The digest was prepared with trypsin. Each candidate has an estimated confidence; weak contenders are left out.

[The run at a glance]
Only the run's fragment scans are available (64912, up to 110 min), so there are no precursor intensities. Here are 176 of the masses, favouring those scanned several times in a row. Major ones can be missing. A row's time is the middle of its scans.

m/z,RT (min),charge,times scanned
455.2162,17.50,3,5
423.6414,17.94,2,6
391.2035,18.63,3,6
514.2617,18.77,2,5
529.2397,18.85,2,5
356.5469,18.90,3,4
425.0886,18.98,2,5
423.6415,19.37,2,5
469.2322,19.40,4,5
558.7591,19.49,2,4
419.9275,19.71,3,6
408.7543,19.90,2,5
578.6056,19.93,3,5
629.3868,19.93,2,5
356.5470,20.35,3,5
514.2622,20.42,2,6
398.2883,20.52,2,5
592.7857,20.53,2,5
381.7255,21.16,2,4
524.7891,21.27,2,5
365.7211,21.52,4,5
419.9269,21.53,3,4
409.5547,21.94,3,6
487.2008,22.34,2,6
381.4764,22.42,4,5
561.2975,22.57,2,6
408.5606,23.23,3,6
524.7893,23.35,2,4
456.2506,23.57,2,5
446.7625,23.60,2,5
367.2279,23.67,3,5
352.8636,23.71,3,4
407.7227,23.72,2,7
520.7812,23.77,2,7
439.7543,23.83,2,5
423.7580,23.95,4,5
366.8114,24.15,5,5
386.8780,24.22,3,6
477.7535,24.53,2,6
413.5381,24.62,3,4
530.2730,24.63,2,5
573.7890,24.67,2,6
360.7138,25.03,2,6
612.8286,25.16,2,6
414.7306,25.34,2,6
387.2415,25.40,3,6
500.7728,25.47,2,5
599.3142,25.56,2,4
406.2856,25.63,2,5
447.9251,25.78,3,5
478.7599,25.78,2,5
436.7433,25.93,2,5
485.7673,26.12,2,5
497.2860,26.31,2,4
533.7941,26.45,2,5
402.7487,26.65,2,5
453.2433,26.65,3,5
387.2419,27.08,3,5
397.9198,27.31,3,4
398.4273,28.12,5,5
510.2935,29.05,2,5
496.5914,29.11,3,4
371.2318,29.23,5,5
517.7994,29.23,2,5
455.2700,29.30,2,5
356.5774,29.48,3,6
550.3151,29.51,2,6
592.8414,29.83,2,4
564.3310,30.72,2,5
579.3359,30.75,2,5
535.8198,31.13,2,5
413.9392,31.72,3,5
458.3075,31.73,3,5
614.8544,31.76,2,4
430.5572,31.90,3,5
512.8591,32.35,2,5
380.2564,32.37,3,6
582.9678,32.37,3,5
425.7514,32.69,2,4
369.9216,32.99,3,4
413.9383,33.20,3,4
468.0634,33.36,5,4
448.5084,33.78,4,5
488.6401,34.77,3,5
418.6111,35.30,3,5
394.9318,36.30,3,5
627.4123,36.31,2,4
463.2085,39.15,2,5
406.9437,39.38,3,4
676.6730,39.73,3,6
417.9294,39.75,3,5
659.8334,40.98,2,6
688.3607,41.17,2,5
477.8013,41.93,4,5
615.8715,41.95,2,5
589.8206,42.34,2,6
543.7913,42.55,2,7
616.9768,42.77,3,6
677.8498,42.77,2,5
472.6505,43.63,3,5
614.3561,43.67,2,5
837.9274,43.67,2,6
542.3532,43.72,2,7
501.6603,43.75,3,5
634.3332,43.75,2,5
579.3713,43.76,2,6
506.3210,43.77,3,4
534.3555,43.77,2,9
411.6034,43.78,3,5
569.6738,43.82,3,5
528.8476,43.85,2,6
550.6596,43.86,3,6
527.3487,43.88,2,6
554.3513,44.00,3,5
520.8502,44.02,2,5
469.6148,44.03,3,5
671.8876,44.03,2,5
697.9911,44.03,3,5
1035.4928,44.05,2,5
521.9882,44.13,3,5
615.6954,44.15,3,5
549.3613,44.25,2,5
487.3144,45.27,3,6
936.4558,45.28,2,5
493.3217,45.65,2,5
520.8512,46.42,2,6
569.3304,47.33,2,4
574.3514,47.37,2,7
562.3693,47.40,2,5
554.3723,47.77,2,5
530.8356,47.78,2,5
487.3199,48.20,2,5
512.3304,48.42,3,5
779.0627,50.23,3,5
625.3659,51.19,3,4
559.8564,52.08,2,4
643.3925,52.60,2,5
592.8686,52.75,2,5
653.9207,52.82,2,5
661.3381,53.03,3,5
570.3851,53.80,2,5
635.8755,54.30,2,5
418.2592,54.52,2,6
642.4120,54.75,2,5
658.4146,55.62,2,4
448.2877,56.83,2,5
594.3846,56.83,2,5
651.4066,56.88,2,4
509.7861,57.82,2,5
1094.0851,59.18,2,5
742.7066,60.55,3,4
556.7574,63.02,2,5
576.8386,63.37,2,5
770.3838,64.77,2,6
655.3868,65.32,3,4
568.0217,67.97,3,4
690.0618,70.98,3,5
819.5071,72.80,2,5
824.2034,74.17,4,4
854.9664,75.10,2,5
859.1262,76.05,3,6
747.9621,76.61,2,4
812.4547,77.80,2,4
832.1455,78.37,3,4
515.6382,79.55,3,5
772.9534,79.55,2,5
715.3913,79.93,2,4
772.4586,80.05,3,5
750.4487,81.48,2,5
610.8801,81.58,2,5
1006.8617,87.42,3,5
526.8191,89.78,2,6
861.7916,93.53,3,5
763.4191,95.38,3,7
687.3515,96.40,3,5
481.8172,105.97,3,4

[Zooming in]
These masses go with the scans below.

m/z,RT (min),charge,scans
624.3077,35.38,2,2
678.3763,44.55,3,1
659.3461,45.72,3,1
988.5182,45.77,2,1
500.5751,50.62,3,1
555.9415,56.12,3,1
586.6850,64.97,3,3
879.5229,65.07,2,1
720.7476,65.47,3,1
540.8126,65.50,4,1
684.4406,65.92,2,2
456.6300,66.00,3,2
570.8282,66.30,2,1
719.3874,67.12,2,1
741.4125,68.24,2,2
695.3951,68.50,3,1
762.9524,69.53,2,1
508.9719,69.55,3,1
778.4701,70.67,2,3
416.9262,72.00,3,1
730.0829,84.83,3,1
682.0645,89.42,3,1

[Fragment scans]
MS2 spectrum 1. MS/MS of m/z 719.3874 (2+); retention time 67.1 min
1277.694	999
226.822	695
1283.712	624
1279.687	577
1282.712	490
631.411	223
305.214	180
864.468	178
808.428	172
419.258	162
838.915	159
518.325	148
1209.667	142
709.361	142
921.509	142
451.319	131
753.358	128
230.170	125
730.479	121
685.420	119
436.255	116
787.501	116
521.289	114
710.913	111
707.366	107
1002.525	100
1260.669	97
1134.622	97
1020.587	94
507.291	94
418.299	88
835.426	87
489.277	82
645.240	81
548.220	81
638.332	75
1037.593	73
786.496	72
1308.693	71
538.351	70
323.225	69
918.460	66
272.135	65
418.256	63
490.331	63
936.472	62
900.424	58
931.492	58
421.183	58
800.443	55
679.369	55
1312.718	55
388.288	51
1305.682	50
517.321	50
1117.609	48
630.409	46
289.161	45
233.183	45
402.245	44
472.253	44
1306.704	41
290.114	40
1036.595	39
Best hit: [TMTpro]-MAMDFSK[TMTpro], fairly high, 90%
Peak annotations: 305.214: cleaved tag; 436.255: b1; 451.319: y1; 489.277: b2-H2O; 507.291: b2; 538.351: y2; 638.332: b3; 685.420: y3; 753.358: b4; 800.443: y4; 900.424: b5; 931.492: y5; 1002.525: y6
Apparently also in the isolation window: [TMTpro]-NVLVGYSLGGR/2 at m/z 719.92, with 289.161: y3; 402.245: y4; 518.325: b2; 631.411: b3; 709.361: y7; 730.479: b4; 787.501: b5; 808.428: y8; 921.509: y9; 1020.587: y10; 1037.593: b7

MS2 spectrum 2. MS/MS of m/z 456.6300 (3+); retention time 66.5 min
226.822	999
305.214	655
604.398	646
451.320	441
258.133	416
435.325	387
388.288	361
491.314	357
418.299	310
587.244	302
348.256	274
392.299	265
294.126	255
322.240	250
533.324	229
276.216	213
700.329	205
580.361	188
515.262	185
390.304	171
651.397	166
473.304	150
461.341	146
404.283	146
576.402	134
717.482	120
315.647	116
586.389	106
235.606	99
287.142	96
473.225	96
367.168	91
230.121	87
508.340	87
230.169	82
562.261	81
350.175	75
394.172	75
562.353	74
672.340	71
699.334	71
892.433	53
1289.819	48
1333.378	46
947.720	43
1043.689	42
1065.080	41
Best hit: [TMTpro]-VSLIAEK[TMTpro], high, 99%
Peak annotations: 305.214: cleaved tag; 404.283: b1; 451.320: y1; 473.304: b2-H2O; 491.314: b2; 562.353: y2-H2O; 576.402: a3; 580.361: y2; 586.389: b3-H2O; 604.398: b3; 651.397: y3; 717.482: b4

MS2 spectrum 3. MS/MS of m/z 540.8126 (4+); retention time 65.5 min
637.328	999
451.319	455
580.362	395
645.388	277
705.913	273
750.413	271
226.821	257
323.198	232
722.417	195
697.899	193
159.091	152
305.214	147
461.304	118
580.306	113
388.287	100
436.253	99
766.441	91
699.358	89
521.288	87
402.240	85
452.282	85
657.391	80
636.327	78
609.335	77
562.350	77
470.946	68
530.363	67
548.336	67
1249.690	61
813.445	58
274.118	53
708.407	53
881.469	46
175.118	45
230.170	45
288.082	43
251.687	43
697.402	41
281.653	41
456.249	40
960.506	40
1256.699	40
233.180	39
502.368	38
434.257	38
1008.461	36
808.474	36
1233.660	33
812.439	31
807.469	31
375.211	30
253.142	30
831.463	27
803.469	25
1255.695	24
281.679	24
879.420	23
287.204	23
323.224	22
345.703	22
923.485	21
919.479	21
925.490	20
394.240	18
Best hit: [TMTpro]-MSGGLPK[TMTpro]DWEK[TMTpro], high, 99%
Peak annotations: 159.091: imm W; 281.679: y2-H2O++; 305.214: cleaved tag; 375.211: y3-NH3++; 436.253: b1; 451.319: y1; 470.946: y6+++; 502.368: internal PK[TMTpro]-CO; 530.363: internal PK[TMTpro]; 548.336: internal K[TMTpro]D; 562.350: y2-H2O; 580.306: b3; 580.362: y2; 609.335: a4; 637.328: b4; 645.388: internal PK[TMTpro]D; 657.391: y5++; 697.402: y6-NH3++; 697.899: b8++; 705.913: y6++; 722.417: a5; 750.413: b5; 766.441: y3; 831.463: internal PK[TMTpro]DW; 881.469: y4; 960.506: internal PK[TMTpro]DWE

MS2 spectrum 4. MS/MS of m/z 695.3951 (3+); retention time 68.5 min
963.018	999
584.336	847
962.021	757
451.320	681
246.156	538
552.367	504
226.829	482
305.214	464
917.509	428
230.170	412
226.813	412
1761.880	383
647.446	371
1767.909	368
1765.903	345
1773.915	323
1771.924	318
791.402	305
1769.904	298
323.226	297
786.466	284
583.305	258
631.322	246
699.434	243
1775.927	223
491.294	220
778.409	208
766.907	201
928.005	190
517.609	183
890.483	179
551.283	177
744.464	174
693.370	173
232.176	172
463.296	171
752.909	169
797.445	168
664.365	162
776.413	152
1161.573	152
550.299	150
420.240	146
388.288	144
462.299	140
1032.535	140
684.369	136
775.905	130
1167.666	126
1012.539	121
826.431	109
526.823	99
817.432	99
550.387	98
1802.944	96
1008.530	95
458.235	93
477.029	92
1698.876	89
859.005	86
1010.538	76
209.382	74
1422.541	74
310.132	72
Best hit: [TMTpro]-WK[TMTpro]EDMSFTK[TMTpro], high, 99%
Peak annotations: 305.214: cleaved tag; 451.320: y1; 462.299: b2++; 463.296: a1; 491.294: b1; 526.823: b3++; 552.367: y2; 584.336: b4++; 684.369: b6-H2O++; 693.370: b6++; 699.434: y3; 766.907: b7++; 786.466: y4; 797.445: y8++; 817.432: b8++; 917.509: y5; 1032.535: y6; 1161.573: y7; 1167.666: b4

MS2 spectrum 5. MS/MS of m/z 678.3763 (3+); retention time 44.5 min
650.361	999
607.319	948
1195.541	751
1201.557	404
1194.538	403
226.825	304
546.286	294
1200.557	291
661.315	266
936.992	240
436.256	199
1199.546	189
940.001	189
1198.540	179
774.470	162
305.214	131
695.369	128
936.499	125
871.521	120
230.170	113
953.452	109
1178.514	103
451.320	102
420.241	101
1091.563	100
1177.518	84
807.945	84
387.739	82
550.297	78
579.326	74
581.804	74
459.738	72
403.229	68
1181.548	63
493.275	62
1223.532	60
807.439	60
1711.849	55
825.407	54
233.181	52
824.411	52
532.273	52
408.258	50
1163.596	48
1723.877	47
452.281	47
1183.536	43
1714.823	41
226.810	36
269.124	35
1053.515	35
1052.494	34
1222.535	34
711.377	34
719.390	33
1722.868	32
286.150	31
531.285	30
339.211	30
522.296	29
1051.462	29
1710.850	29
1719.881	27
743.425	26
Best hit: [TMTpro]-DEGLRTDAPPPEK[TMTpro], high, 99%
Peak annotations: 305.214: cleaved tag; 339.211: y3++; 387.739: y4++; 420.241: b1; 451.320: y1; 546.286: b7++; 581.804: b8++; 719.390: b4; 774.470: y4; 807.439: y12++; 807.945: y12++ isotope; 871.521: y5; 1091.563: b7

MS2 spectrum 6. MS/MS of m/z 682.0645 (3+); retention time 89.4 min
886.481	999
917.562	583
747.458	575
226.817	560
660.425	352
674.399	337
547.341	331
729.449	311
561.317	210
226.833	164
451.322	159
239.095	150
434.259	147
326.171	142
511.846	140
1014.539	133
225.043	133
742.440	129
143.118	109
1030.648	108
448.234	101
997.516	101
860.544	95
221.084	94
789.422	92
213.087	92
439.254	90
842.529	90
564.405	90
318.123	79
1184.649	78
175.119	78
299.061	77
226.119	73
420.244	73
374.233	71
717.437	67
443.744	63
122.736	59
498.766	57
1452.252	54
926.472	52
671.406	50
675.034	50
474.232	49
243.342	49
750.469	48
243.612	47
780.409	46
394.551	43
Best hit: [TMTpro]-ELLSIGIQPDILIC[Carbamidomethyl]R, high, 99%
Peak annotations: 175.119: y1; 213.087: internal PD; 226.119: internal QP; 318.123: y2-NH3; 326.171: internal PDI; 434.259: b1; 439.254: internal PDIL; 443.744: y7++; 448.234: y3; 498.766: y8-H2O++; 547.341: b2; 561.317: y4; 660.425: b3; 674.399: y5; 729.449: b4-H2O; 747.458: b4; 789.422: y6; 842.529: b5-H2O; 860.544: b5; 886.481: y7; 917.562: b6; 997.516: y8-NH3; 1014.539: y8; 1030.648: b7; 1184.649: y10

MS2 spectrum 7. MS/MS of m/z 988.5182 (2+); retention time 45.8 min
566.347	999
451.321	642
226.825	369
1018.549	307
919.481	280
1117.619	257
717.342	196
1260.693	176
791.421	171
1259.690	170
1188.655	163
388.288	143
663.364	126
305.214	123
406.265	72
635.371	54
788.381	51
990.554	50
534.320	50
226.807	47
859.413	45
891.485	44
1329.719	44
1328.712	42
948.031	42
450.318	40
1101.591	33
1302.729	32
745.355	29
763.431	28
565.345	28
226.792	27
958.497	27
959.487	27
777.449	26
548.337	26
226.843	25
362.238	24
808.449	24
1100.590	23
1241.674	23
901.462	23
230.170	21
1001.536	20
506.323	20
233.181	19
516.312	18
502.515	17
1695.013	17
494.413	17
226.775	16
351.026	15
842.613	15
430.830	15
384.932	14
Best hit: [TMTpro]-TQEQQVVAAC[Trioxidation]DK[TMTpro], fairly high, 90%
Peak annotations: 305.214: cleaved tag; 406.265: b1; 451.321: y1; 506.323: a2; 516.312: b2-H2O; 534.320: b2; 548.337: y2-H2O; 566.347: y2; 635.371: a3; 663.364: b3; 717.342: y3; 763.431: a4; 788.381: y4; 791.421: b4; 859.413: y5; 891.485: a5; 901.462: b5-H2O; 919.481: b5; 990.554: a6; 1018.549: b6; 1100.590: b7-NH3; 1117.619: b7; 1188.655: b8; 1241.674: b9-H2O; 1259.690: b9; 1260.693: b9 isotope

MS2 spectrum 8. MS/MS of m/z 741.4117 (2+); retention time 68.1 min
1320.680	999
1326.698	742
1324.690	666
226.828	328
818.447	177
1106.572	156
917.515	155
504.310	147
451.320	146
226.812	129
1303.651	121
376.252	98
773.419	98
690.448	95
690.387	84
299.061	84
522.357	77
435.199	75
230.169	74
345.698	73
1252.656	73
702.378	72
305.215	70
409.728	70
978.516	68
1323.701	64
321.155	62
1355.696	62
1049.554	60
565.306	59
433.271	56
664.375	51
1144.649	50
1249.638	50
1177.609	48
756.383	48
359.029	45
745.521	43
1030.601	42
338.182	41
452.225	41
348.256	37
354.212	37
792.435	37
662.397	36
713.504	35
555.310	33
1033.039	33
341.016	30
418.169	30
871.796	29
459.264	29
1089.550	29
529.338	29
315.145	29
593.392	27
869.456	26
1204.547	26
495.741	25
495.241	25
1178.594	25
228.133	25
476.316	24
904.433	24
Best hit: [TMTpro]-AGAWQVINYR, high, 99%
Peak annotations: 305.215: cleaved tag; 315.145: internal GAW; 321.155: y2-NH3; 338.182: y2; 348.256: a1; 376.252: b1; 433.271: b2; 435.199: y3-NH3; 452.225: y3; 476.316: a3; 504.310: b3; 565.306: y4; 662.397: a4; 664.375: y5; 690.387: b4; 792.435: y6; 818.447: b5; 917.515: b6; 978.516: y7; 1030.601: b7; 1049.554: y8; 1089.550: y9-NH3; 1106.572: y9; 1144.649: b8

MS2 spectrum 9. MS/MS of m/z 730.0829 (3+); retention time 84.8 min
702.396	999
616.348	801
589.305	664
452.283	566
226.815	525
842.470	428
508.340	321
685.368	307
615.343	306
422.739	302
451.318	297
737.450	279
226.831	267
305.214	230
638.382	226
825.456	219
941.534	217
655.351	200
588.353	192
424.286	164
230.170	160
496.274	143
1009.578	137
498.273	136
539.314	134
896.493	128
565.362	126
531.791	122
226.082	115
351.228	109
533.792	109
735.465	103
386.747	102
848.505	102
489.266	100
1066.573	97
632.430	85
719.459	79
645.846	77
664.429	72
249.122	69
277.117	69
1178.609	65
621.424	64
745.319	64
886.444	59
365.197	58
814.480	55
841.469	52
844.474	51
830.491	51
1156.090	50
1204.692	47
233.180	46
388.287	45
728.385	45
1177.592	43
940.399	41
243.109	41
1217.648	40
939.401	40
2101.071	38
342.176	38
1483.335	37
Best hit: [TMTpro]-LTLSEM[Oxidation]AILAGLPQAPSR, fairly high, 90%
Peak annotations: 305.214: cleaved tag; 342.176: y3-NH3; 588.353: y12-H2O++; 632.430: b3; 655.351: y6; 719.459: b4; 825.456: y8; 830.491: b5-H2O; 848.505: b5; 896.493: y9; 1009.578: y10; 1066.573: b7

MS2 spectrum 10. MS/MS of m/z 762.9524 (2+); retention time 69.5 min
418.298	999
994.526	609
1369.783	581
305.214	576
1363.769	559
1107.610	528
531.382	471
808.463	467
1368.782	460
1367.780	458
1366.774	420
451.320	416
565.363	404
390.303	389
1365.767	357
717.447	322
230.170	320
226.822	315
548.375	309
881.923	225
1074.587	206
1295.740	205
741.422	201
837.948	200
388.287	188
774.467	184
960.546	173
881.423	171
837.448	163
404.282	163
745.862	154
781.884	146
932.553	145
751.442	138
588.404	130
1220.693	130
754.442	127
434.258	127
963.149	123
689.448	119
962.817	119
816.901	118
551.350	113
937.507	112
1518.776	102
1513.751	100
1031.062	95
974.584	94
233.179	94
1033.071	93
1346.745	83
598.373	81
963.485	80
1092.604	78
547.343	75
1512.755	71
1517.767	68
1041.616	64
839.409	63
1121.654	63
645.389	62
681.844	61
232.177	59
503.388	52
Best hit: [TMTpro]-IIGEGWNK[TMTpro], high, 99%
Peak annotations: 305.214: cleaved tag; 390.303: a1; 418.298: b1; 451.320: y1; 503.388: a2; 531.382: b2; 565.363: y2; 588.404: b3; 689.448: a4; 717.447: b4; 751.442: y3; 754.442: precursor-NH3++; 774.467: b5; 808.463: y4; 932.553: a6; 937.507: y5; 960.546: b6; 994.526: y6; 1074.587: b7; 1107.610: y7

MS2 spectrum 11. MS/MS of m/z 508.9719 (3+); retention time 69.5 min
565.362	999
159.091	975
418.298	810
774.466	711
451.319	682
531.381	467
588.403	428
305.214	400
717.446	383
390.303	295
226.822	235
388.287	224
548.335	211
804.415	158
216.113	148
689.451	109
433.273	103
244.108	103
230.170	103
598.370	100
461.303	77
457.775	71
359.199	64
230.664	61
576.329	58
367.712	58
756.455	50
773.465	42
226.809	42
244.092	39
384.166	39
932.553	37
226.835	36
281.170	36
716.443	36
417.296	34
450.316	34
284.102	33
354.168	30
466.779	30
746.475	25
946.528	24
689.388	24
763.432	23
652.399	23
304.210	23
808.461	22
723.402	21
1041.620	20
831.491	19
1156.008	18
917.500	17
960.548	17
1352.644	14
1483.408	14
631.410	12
Same neutral mass as scan 10, at another charge and at about the same time. Shared peaks include that scan's b2, b3, b4, b5, b6, y1, y2 and y4.
Best hit: [TMTpro]-IIGEGWNK[TMTpro], high, 99%
Peak annotations: 159.091: imm W; 216.113: internal GW-CO; 244.092: internal GEG; 244.108: internal GW; 305.214: cleaved tag; 367.712: y3-NH3++; 390.303: a1; 418.298: b1; 451.319: y1; 531.381: b2; 548.335: y2-NH3; 565.362: y2; 588.403: b3; 689.451: a4; 717.446: b4; 746.475: a5; 756.455: b5-H2O; 774.466: b5; 808.461: y4; 932.553: a6; 960.548: b6

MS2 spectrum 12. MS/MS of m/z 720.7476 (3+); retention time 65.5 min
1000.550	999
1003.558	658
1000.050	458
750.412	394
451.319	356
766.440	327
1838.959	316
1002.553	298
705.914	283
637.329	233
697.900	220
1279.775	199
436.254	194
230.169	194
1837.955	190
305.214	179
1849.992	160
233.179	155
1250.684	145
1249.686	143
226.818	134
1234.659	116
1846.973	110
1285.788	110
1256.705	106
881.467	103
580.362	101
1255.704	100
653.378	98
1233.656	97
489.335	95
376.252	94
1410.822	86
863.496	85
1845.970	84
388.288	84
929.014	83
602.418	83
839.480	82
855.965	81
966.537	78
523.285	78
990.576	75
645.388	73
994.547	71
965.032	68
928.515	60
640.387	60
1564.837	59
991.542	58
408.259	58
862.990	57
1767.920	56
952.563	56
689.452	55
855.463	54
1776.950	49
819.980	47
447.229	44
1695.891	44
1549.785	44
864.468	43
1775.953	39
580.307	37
The same neutral mass as scan 3, in a different charge state and at about the same time. The peaks in common include that scan's b4, b5, b8++, y1, y2, y3, y4 and y6++.
Best hit: [TMTpro]-MSGGLPK[TMTpro]DWEK[TMTpro], high, 99%
Peak annotations: 305.214: cleaved tag; 408.259: a1; 436.254: b1; 451.319: y1; 523.285: b2; 580.307: b3; 580.362: y2; 637.329: b4; 640.387: b7++; 645.388: internal PK[TMTpro]D; 697.900: b8++; 705.914: y6++; 750.412: b5; 766.440: y3; 855.463: b10++; 855.965: b10++ isotope; 862.990: y10++; 863.496: y10++ isotope; 881.467: y4; 1279.775: b7; 1410.822: y6
Apparently also in the isolation window: [TMTpro]-ALLSVSDK[TMTpro]/2 at m/z 720.95, with 489.335: b2; 602.418: b3; 653.378: y3; 689.452: b4; 839.480: y5; 952.563: y6; 990.576: b7

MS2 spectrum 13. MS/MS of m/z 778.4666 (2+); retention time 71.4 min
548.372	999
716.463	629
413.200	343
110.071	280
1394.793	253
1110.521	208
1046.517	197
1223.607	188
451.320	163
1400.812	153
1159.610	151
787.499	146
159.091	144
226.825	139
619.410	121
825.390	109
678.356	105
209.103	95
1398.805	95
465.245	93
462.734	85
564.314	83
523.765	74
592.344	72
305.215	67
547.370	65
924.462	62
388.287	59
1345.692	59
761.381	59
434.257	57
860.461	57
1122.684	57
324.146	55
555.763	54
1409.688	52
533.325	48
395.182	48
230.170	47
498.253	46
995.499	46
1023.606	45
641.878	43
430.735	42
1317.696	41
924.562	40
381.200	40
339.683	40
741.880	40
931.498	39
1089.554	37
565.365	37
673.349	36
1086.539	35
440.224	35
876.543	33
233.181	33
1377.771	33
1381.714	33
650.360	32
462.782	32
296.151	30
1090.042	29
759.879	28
Best hit: [TMTpro]-EVFGPVLHVVR, fairly high, 90%
Peak annotations: 110.071: imm H; 305.215: cleaved tag; 434.257: b1; 533.325: b2; 592.344: b8++; 641.878: b9++; 876.543: y8; 1023.606: y9; 1122.684: y10
Apparently also in the isolation window: [TMTpro]-C[Carbamidomethyl]VNM[Oxidation]VADLWHAPAPK[TMTpro]/3 at m/z 778.42, with 451.320: y1; 548.372: y2; 564.314: b2; 619.410: y3; 678.356: b3; 716.463: y4; 787.499: y5; 825.390: b4; 924.462: b5; 924.562: y6; 995.499: b6; 1110.521: b7; 1223.607: b8; 1409.688: b9

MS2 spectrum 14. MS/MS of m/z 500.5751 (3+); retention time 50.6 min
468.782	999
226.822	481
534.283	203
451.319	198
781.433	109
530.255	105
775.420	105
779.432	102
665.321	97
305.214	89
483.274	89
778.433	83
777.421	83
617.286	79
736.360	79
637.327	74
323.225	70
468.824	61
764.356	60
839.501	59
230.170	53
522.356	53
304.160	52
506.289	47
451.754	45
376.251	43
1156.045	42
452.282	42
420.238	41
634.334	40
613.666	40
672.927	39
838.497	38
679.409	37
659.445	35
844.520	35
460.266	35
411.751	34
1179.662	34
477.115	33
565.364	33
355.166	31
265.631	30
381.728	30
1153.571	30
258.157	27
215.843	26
Best hit: [TMTpro]-DNMAFSPEER, high, 99%
Peak annotations: 265.631: y4++; 304.160: y2; 305.214: cleaved tag; 420.238: b1; 506.289: a2; 530.255: y4; 534.283: b2; 617.286: y5; 637.327: a3; 665.321: b3; 736.360: b4; 764.356: y6

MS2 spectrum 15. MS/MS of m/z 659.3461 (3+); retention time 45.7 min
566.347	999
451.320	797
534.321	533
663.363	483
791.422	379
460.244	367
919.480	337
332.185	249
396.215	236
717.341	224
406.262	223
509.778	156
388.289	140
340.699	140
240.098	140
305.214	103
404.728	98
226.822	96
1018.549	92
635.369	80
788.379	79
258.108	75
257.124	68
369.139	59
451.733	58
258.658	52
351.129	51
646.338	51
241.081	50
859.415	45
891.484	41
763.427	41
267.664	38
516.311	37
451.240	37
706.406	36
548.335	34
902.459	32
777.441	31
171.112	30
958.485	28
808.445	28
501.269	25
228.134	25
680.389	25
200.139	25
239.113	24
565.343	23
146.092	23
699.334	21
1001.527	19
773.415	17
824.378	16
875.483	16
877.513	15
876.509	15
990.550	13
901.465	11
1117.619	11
Same neutral mass as scan 7, at another charge and at about the same time. Shared peaks include that scan's b5, b6, b7, y1, y2, y3, y4 and y5.
Best hit: [TMTpro]-TQEQQVVAAC[Trioxidation]DK[TMTpro], fairly high, 90%
Peak annotations: 171.112: internal VA; 200.139: internal QV-CO; 228.134: internal QV; 240.098: internal QE-H2O; 257.124: internal QQ; 258.108: internal QE; 305.214: cleaved tag; 406.262: b1; 451.320: y1; 516.311: b2-H2O; 534.321: b2; 548.335: y2-H2O; 566.347: y2; 635.369: a3; 646.338: b3-NH3; 663.363: b3; 699.334: y3-H2O; 717.341: y3; 763.427: a4; 773.415: b4-H2O; 788.379: y4; 791.422: b4; 859.415: y5; 891.484: a5; 901.465: b5-H2O; 902.459: b5-NH3; 919.480: b5; 958.485: y6; 990.550: a6; 1001.527: b6-NH3; 1018.549: b6; 1117.619: b7

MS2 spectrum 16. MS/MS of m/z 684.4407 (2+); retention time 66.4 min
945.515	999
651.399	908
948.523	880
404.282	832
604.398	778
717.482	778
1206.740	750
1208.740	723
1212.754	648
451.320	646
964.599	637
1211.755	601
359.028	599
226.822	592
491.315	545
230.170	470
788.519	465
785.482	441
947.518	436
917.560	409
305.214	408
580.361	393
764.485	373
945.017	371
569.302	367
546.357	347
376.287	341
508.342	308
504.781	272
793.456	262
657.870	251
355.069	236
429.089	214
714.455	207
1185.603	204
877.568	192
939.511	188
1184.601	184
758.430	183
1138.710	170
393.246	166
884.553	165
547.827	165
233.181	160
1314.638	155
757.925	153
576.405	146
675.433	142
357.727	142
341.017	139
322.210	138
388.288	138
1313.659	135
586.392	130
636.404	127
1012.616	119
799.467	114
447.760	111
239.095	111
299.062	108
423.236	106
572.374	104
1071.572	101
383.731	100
The same neutral mass as scan 2, in a different charge state and at about the same time. Recurring here: that scan's b1, b2, b3, b4, y1, y2 and y3.
Best hit: [TMTpro]-VSLIAEK[TMTpro], high, 99%
Peak annotations: 305.214: cleaved tag; 376.287: a1; 404.282: b1; 451.320: y1; 491.315: b2; 576.405: a3; 580.361: y2; 586.392: b3-H2O; 604.398: b3; 651.399: y3; 675.433: precursor-H2O++; 717.482: b4; 764.485: y4; 788.519: b5; 877.568: y5; 917.560: b6; 964.599: y6

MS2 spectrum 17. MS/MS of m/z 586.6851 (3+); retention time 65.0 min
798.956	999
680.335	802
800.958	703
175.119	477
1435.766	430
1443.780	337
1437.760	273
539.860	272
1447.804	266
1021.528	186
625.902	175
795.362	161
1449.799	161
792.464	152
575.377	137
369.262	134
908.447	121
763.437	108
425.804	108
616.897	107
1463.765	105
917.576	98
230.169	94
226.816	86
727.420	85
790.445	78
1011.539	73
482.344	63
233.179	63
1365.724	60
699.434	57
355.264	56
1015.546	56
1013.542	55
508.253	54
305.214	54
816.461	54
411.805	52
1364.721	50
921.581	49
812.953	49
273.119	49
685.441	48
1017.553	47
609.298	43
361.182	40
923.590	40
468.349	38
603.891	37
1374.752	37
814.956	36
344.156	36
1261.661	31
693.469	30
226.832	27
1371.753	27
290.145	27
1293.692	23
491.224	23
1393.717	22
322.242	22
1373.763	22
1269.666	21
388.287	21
Best hit: [TMTpro]-K[TMTpro]LIDATFADR, high, 99%
Peak annotations: 175.119: y1; 273.119: y2-NH3; 290.145: y2; 305.214: cleaved tag; 344.156: y3-NH3; 361.182: y3; 369.262: b1++; 425.804: b2++; 482.344: b3++; 491.224: y4-NH3; 508.253: y4; 539.860: b4++; 575.377: b5++; 609.298: y5; 616.897: b6-H2O++; 625.902: b6++; 680.335: y6; 699.434: b7++; 792.464: b9++; 795.362: y7; 908.447: y8; 1021.528: y9

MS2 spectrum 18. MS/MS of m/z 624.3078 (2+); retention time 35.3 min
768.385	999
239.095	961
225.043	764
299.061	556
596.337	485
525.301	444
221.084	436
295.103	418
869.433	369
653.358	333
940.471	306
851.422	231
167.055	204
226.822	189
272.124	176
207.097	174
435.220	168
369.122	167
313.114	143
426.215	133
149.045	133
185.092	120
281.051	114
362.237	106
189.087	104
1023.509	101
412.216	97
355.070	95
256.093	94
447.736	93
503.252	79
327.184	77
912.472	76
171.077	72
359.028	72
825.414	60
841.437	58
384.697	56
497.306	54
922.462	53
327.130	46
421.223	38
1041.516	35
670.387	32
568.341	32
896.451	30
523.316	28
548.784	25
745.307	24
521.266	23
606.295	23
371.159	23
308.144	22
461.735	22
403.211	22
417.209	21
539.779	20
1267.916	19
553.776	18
Best hit: [TMTpro]-GYAGDTATTS, high, 99%
Peak annotations: 189.087: y2-H2O; 207.097: y2; 308.144: y3; 362.237: b1; 497.306: a2; 525.301: b2; 568.341: a3; 596.337: b3; 653.358: b4; 768.385: b5; 841.437: a6; 851.422: b6-H2O; 869.433: b6; 912.472: a7; 922.462: b7-H2O; 940.471: b7; 1023.509: b8-H2O; 1041.516: b8

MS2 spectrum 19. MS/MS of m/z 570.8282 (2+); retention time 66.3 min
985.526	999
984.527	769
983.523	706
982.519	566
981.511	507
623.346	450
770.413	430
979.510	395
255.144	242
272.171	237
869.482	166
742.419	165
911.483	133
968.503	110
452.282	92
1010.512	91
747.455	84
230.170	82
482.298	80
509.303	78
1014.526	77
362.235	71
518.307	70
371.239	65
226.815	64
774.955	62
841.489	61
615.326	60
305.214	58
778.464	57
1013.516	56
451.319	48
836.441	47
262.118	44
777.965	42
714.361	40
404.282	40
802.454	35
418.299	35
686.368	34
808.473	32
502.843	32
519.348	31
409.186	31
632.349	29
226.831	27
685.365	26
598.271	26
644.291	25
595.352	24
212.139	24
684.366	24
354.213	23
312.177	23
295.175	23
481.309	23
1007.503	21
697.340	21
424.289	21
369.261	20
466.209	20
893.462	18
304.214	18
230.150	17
Best hit: [TMTpro]-GFNFVPR, high, 99%
Peak annotations: 255.144: y2-NH3; 272.171: y2; 305.214: cleaved tag; 354.213: y3-NH3; 362.235: b1; 371.239: y3; 409.186: internal FNF; 481.309: a2; 509.303: b2; 518.307: y4; 595.352: a3; 615.326: y5-NH3; 623.346: b3; 632.349: y5; 742.419: a4; 770.413: b4; 841.489: a5; 869.482: b5

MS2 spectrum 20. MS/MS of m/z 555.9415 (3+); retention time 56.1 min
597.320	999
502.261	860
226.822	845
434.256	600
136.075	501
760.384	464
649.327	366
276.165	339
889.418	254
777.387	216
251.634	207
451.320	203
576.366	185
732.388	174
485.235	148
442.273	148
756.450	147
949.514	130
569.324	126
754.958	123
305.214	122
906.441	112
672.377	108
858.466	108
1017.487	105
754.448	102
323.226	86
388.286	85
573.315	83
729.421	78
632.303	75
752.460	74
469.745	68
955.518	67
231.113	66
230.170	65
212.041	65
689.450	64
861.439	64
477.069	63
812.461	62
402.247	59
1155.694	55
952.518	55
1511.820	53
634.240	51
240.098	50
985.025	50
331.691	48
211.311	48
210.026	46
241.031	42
Best hit: [TMTpro]-EYYEQFPETR, high, 99%
Peak annotations: 136.075: imm Y; 251.634: y4++; 276.165: y2; 305.214: cleaved tag; 434.256: b1; 485.235: y4-NH3; 502.261: y4; 569.324: a2; 597.320: b2; 632.303: y5-NH3; 649.327: y5; 732.388: a3; 760.384: b3; 777.387: y6; 889.418: b4; 906.441: y7; 1017.487: b5

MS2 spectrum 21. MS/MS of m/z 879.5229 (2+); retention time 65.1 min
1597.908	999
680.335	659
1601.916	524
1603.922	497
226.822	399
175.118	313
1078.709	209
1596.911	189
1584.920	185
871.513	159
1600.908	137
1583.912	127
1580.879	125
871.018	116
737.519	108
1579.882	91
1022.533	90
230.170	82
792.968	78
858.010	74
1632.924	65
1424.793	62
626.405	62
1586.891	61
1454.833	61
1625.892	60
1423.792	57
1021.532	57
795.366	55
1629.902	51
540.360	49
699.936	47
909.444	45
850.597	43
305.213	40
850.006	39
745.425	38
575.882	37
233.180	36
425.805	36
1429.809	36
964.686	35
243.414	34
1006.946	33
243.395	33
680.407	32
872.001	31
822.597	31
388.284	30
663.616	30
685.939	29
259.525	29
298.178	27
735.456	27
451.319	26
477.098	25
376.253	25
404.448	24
The same neutral mass as scan 17, at another charge and at about the same time. The peaks in common include scan 17's y1, y6, y7 and y9.
Best hit: [TMTpro]-K[TMTpro]LIDATFADR, high, 98%
Peak annotations: 175.118: y1; 305.213: cleaved tag; 680.335: y6; 737.519: b1; 795.366: y7; 822.597: a2; 850.597: b2; 871.018: precursor-NH3++; 871.513: precursor-NH3++ isotope; 1021.532: y9; 1078.709: b4; 1583.912: b9; 1584.920: b9 isotope

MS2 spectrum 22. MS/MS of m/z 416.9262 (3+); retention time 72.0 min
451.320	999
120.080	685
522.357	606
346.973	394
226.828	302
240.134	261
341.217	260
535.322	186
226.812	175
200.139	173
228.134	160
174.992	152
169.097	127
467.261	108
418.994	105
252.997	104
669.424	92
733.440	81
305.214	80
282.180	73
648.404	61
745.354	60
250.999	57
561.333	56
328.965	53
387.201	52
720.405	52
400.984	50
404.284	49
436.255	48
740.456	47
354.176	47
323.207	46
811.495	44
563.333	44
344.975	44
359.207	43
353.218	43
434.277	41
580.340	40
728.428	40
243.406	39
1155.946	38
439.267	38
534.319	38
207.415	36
Best hit: NLLPAAFAK[TMTpro], high, 99%
Peak annotations: 120.080: imm F; 169.097: internal PA; 200.139: a2; 228.134: b2; 240.134: internal PAA; 282.180: internal LPA; 305.214: cleaved tag; 323.207: b3-H2O; 341.217: b3; 353.218: internal LPAA; 387.201: internal PAAF; 451.320: y1; 522.357: y2; 580.340: b6; 669.424: y3; 740.456: y4; 811.495: y5

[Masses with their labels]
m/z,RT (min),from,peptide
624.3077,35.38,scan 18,[TMTpro]-GYAGDTATTS
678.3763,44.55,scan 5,[TMTpro]-DEGLRTDAPPPEK[TMTpro]
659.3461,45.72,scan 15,[TMTpro]-TQEQQVVAAC[Trioxidation]DK[TMTpro]
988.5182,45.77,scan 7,[TMTpro]-TQEQQVVAAC[Trioxidation]DK[TMTpro]
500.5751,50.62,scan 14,[TMTpro]-DNMAFSPEER
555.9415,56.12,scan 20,[TMTpro]-EYYEQFPETR
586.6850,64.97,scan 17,[TMTpro]-K[TMTpro]LIDATFADR
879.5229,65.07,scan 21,[TMTpro]-K[TMTpro]LIDATFADR
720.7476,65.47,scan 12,[TMTpro]-MSGGLPK[TMTpro]DWEK[TMTpro]
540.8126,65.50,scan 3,[TMTpro]-MSGGLPK[TMTpro]DWEK[TMTpro]
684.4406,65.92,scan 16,[TMTpro]-VSLIAEK[TMTpro]
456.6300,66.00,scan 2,[TMTpro]-VSLIAEK[TMTpro]
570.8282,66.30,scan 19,[TMTpro]-GFNFVPR
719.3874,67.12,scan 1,[TMTpro]-MAMDFSK[TMTpro]
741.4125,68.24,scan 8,[TMTpro]-AGAWQVINYR
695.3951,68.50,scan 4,[TMTpro]-WK[TMTpro]EDMSFTK[TMTpro]
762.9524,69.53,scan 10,[TMTpro]-IIGEGWNK[TMTpro]
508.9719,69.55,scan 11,[TMTpro]-IIGEGWNK[TMTpro]
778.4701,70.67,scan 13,[TMTpro]-EVFGPVLHVVR
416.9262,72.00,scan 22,NLLPAAFAK[TMTpro]
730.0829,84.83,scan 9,[TMTpro]-LTLSEM[Oxidation]AILAGLPQAPSR
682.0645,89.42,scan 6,[TMTpro]-ELLSIGIQPDILIC[Carbamidomethyl]R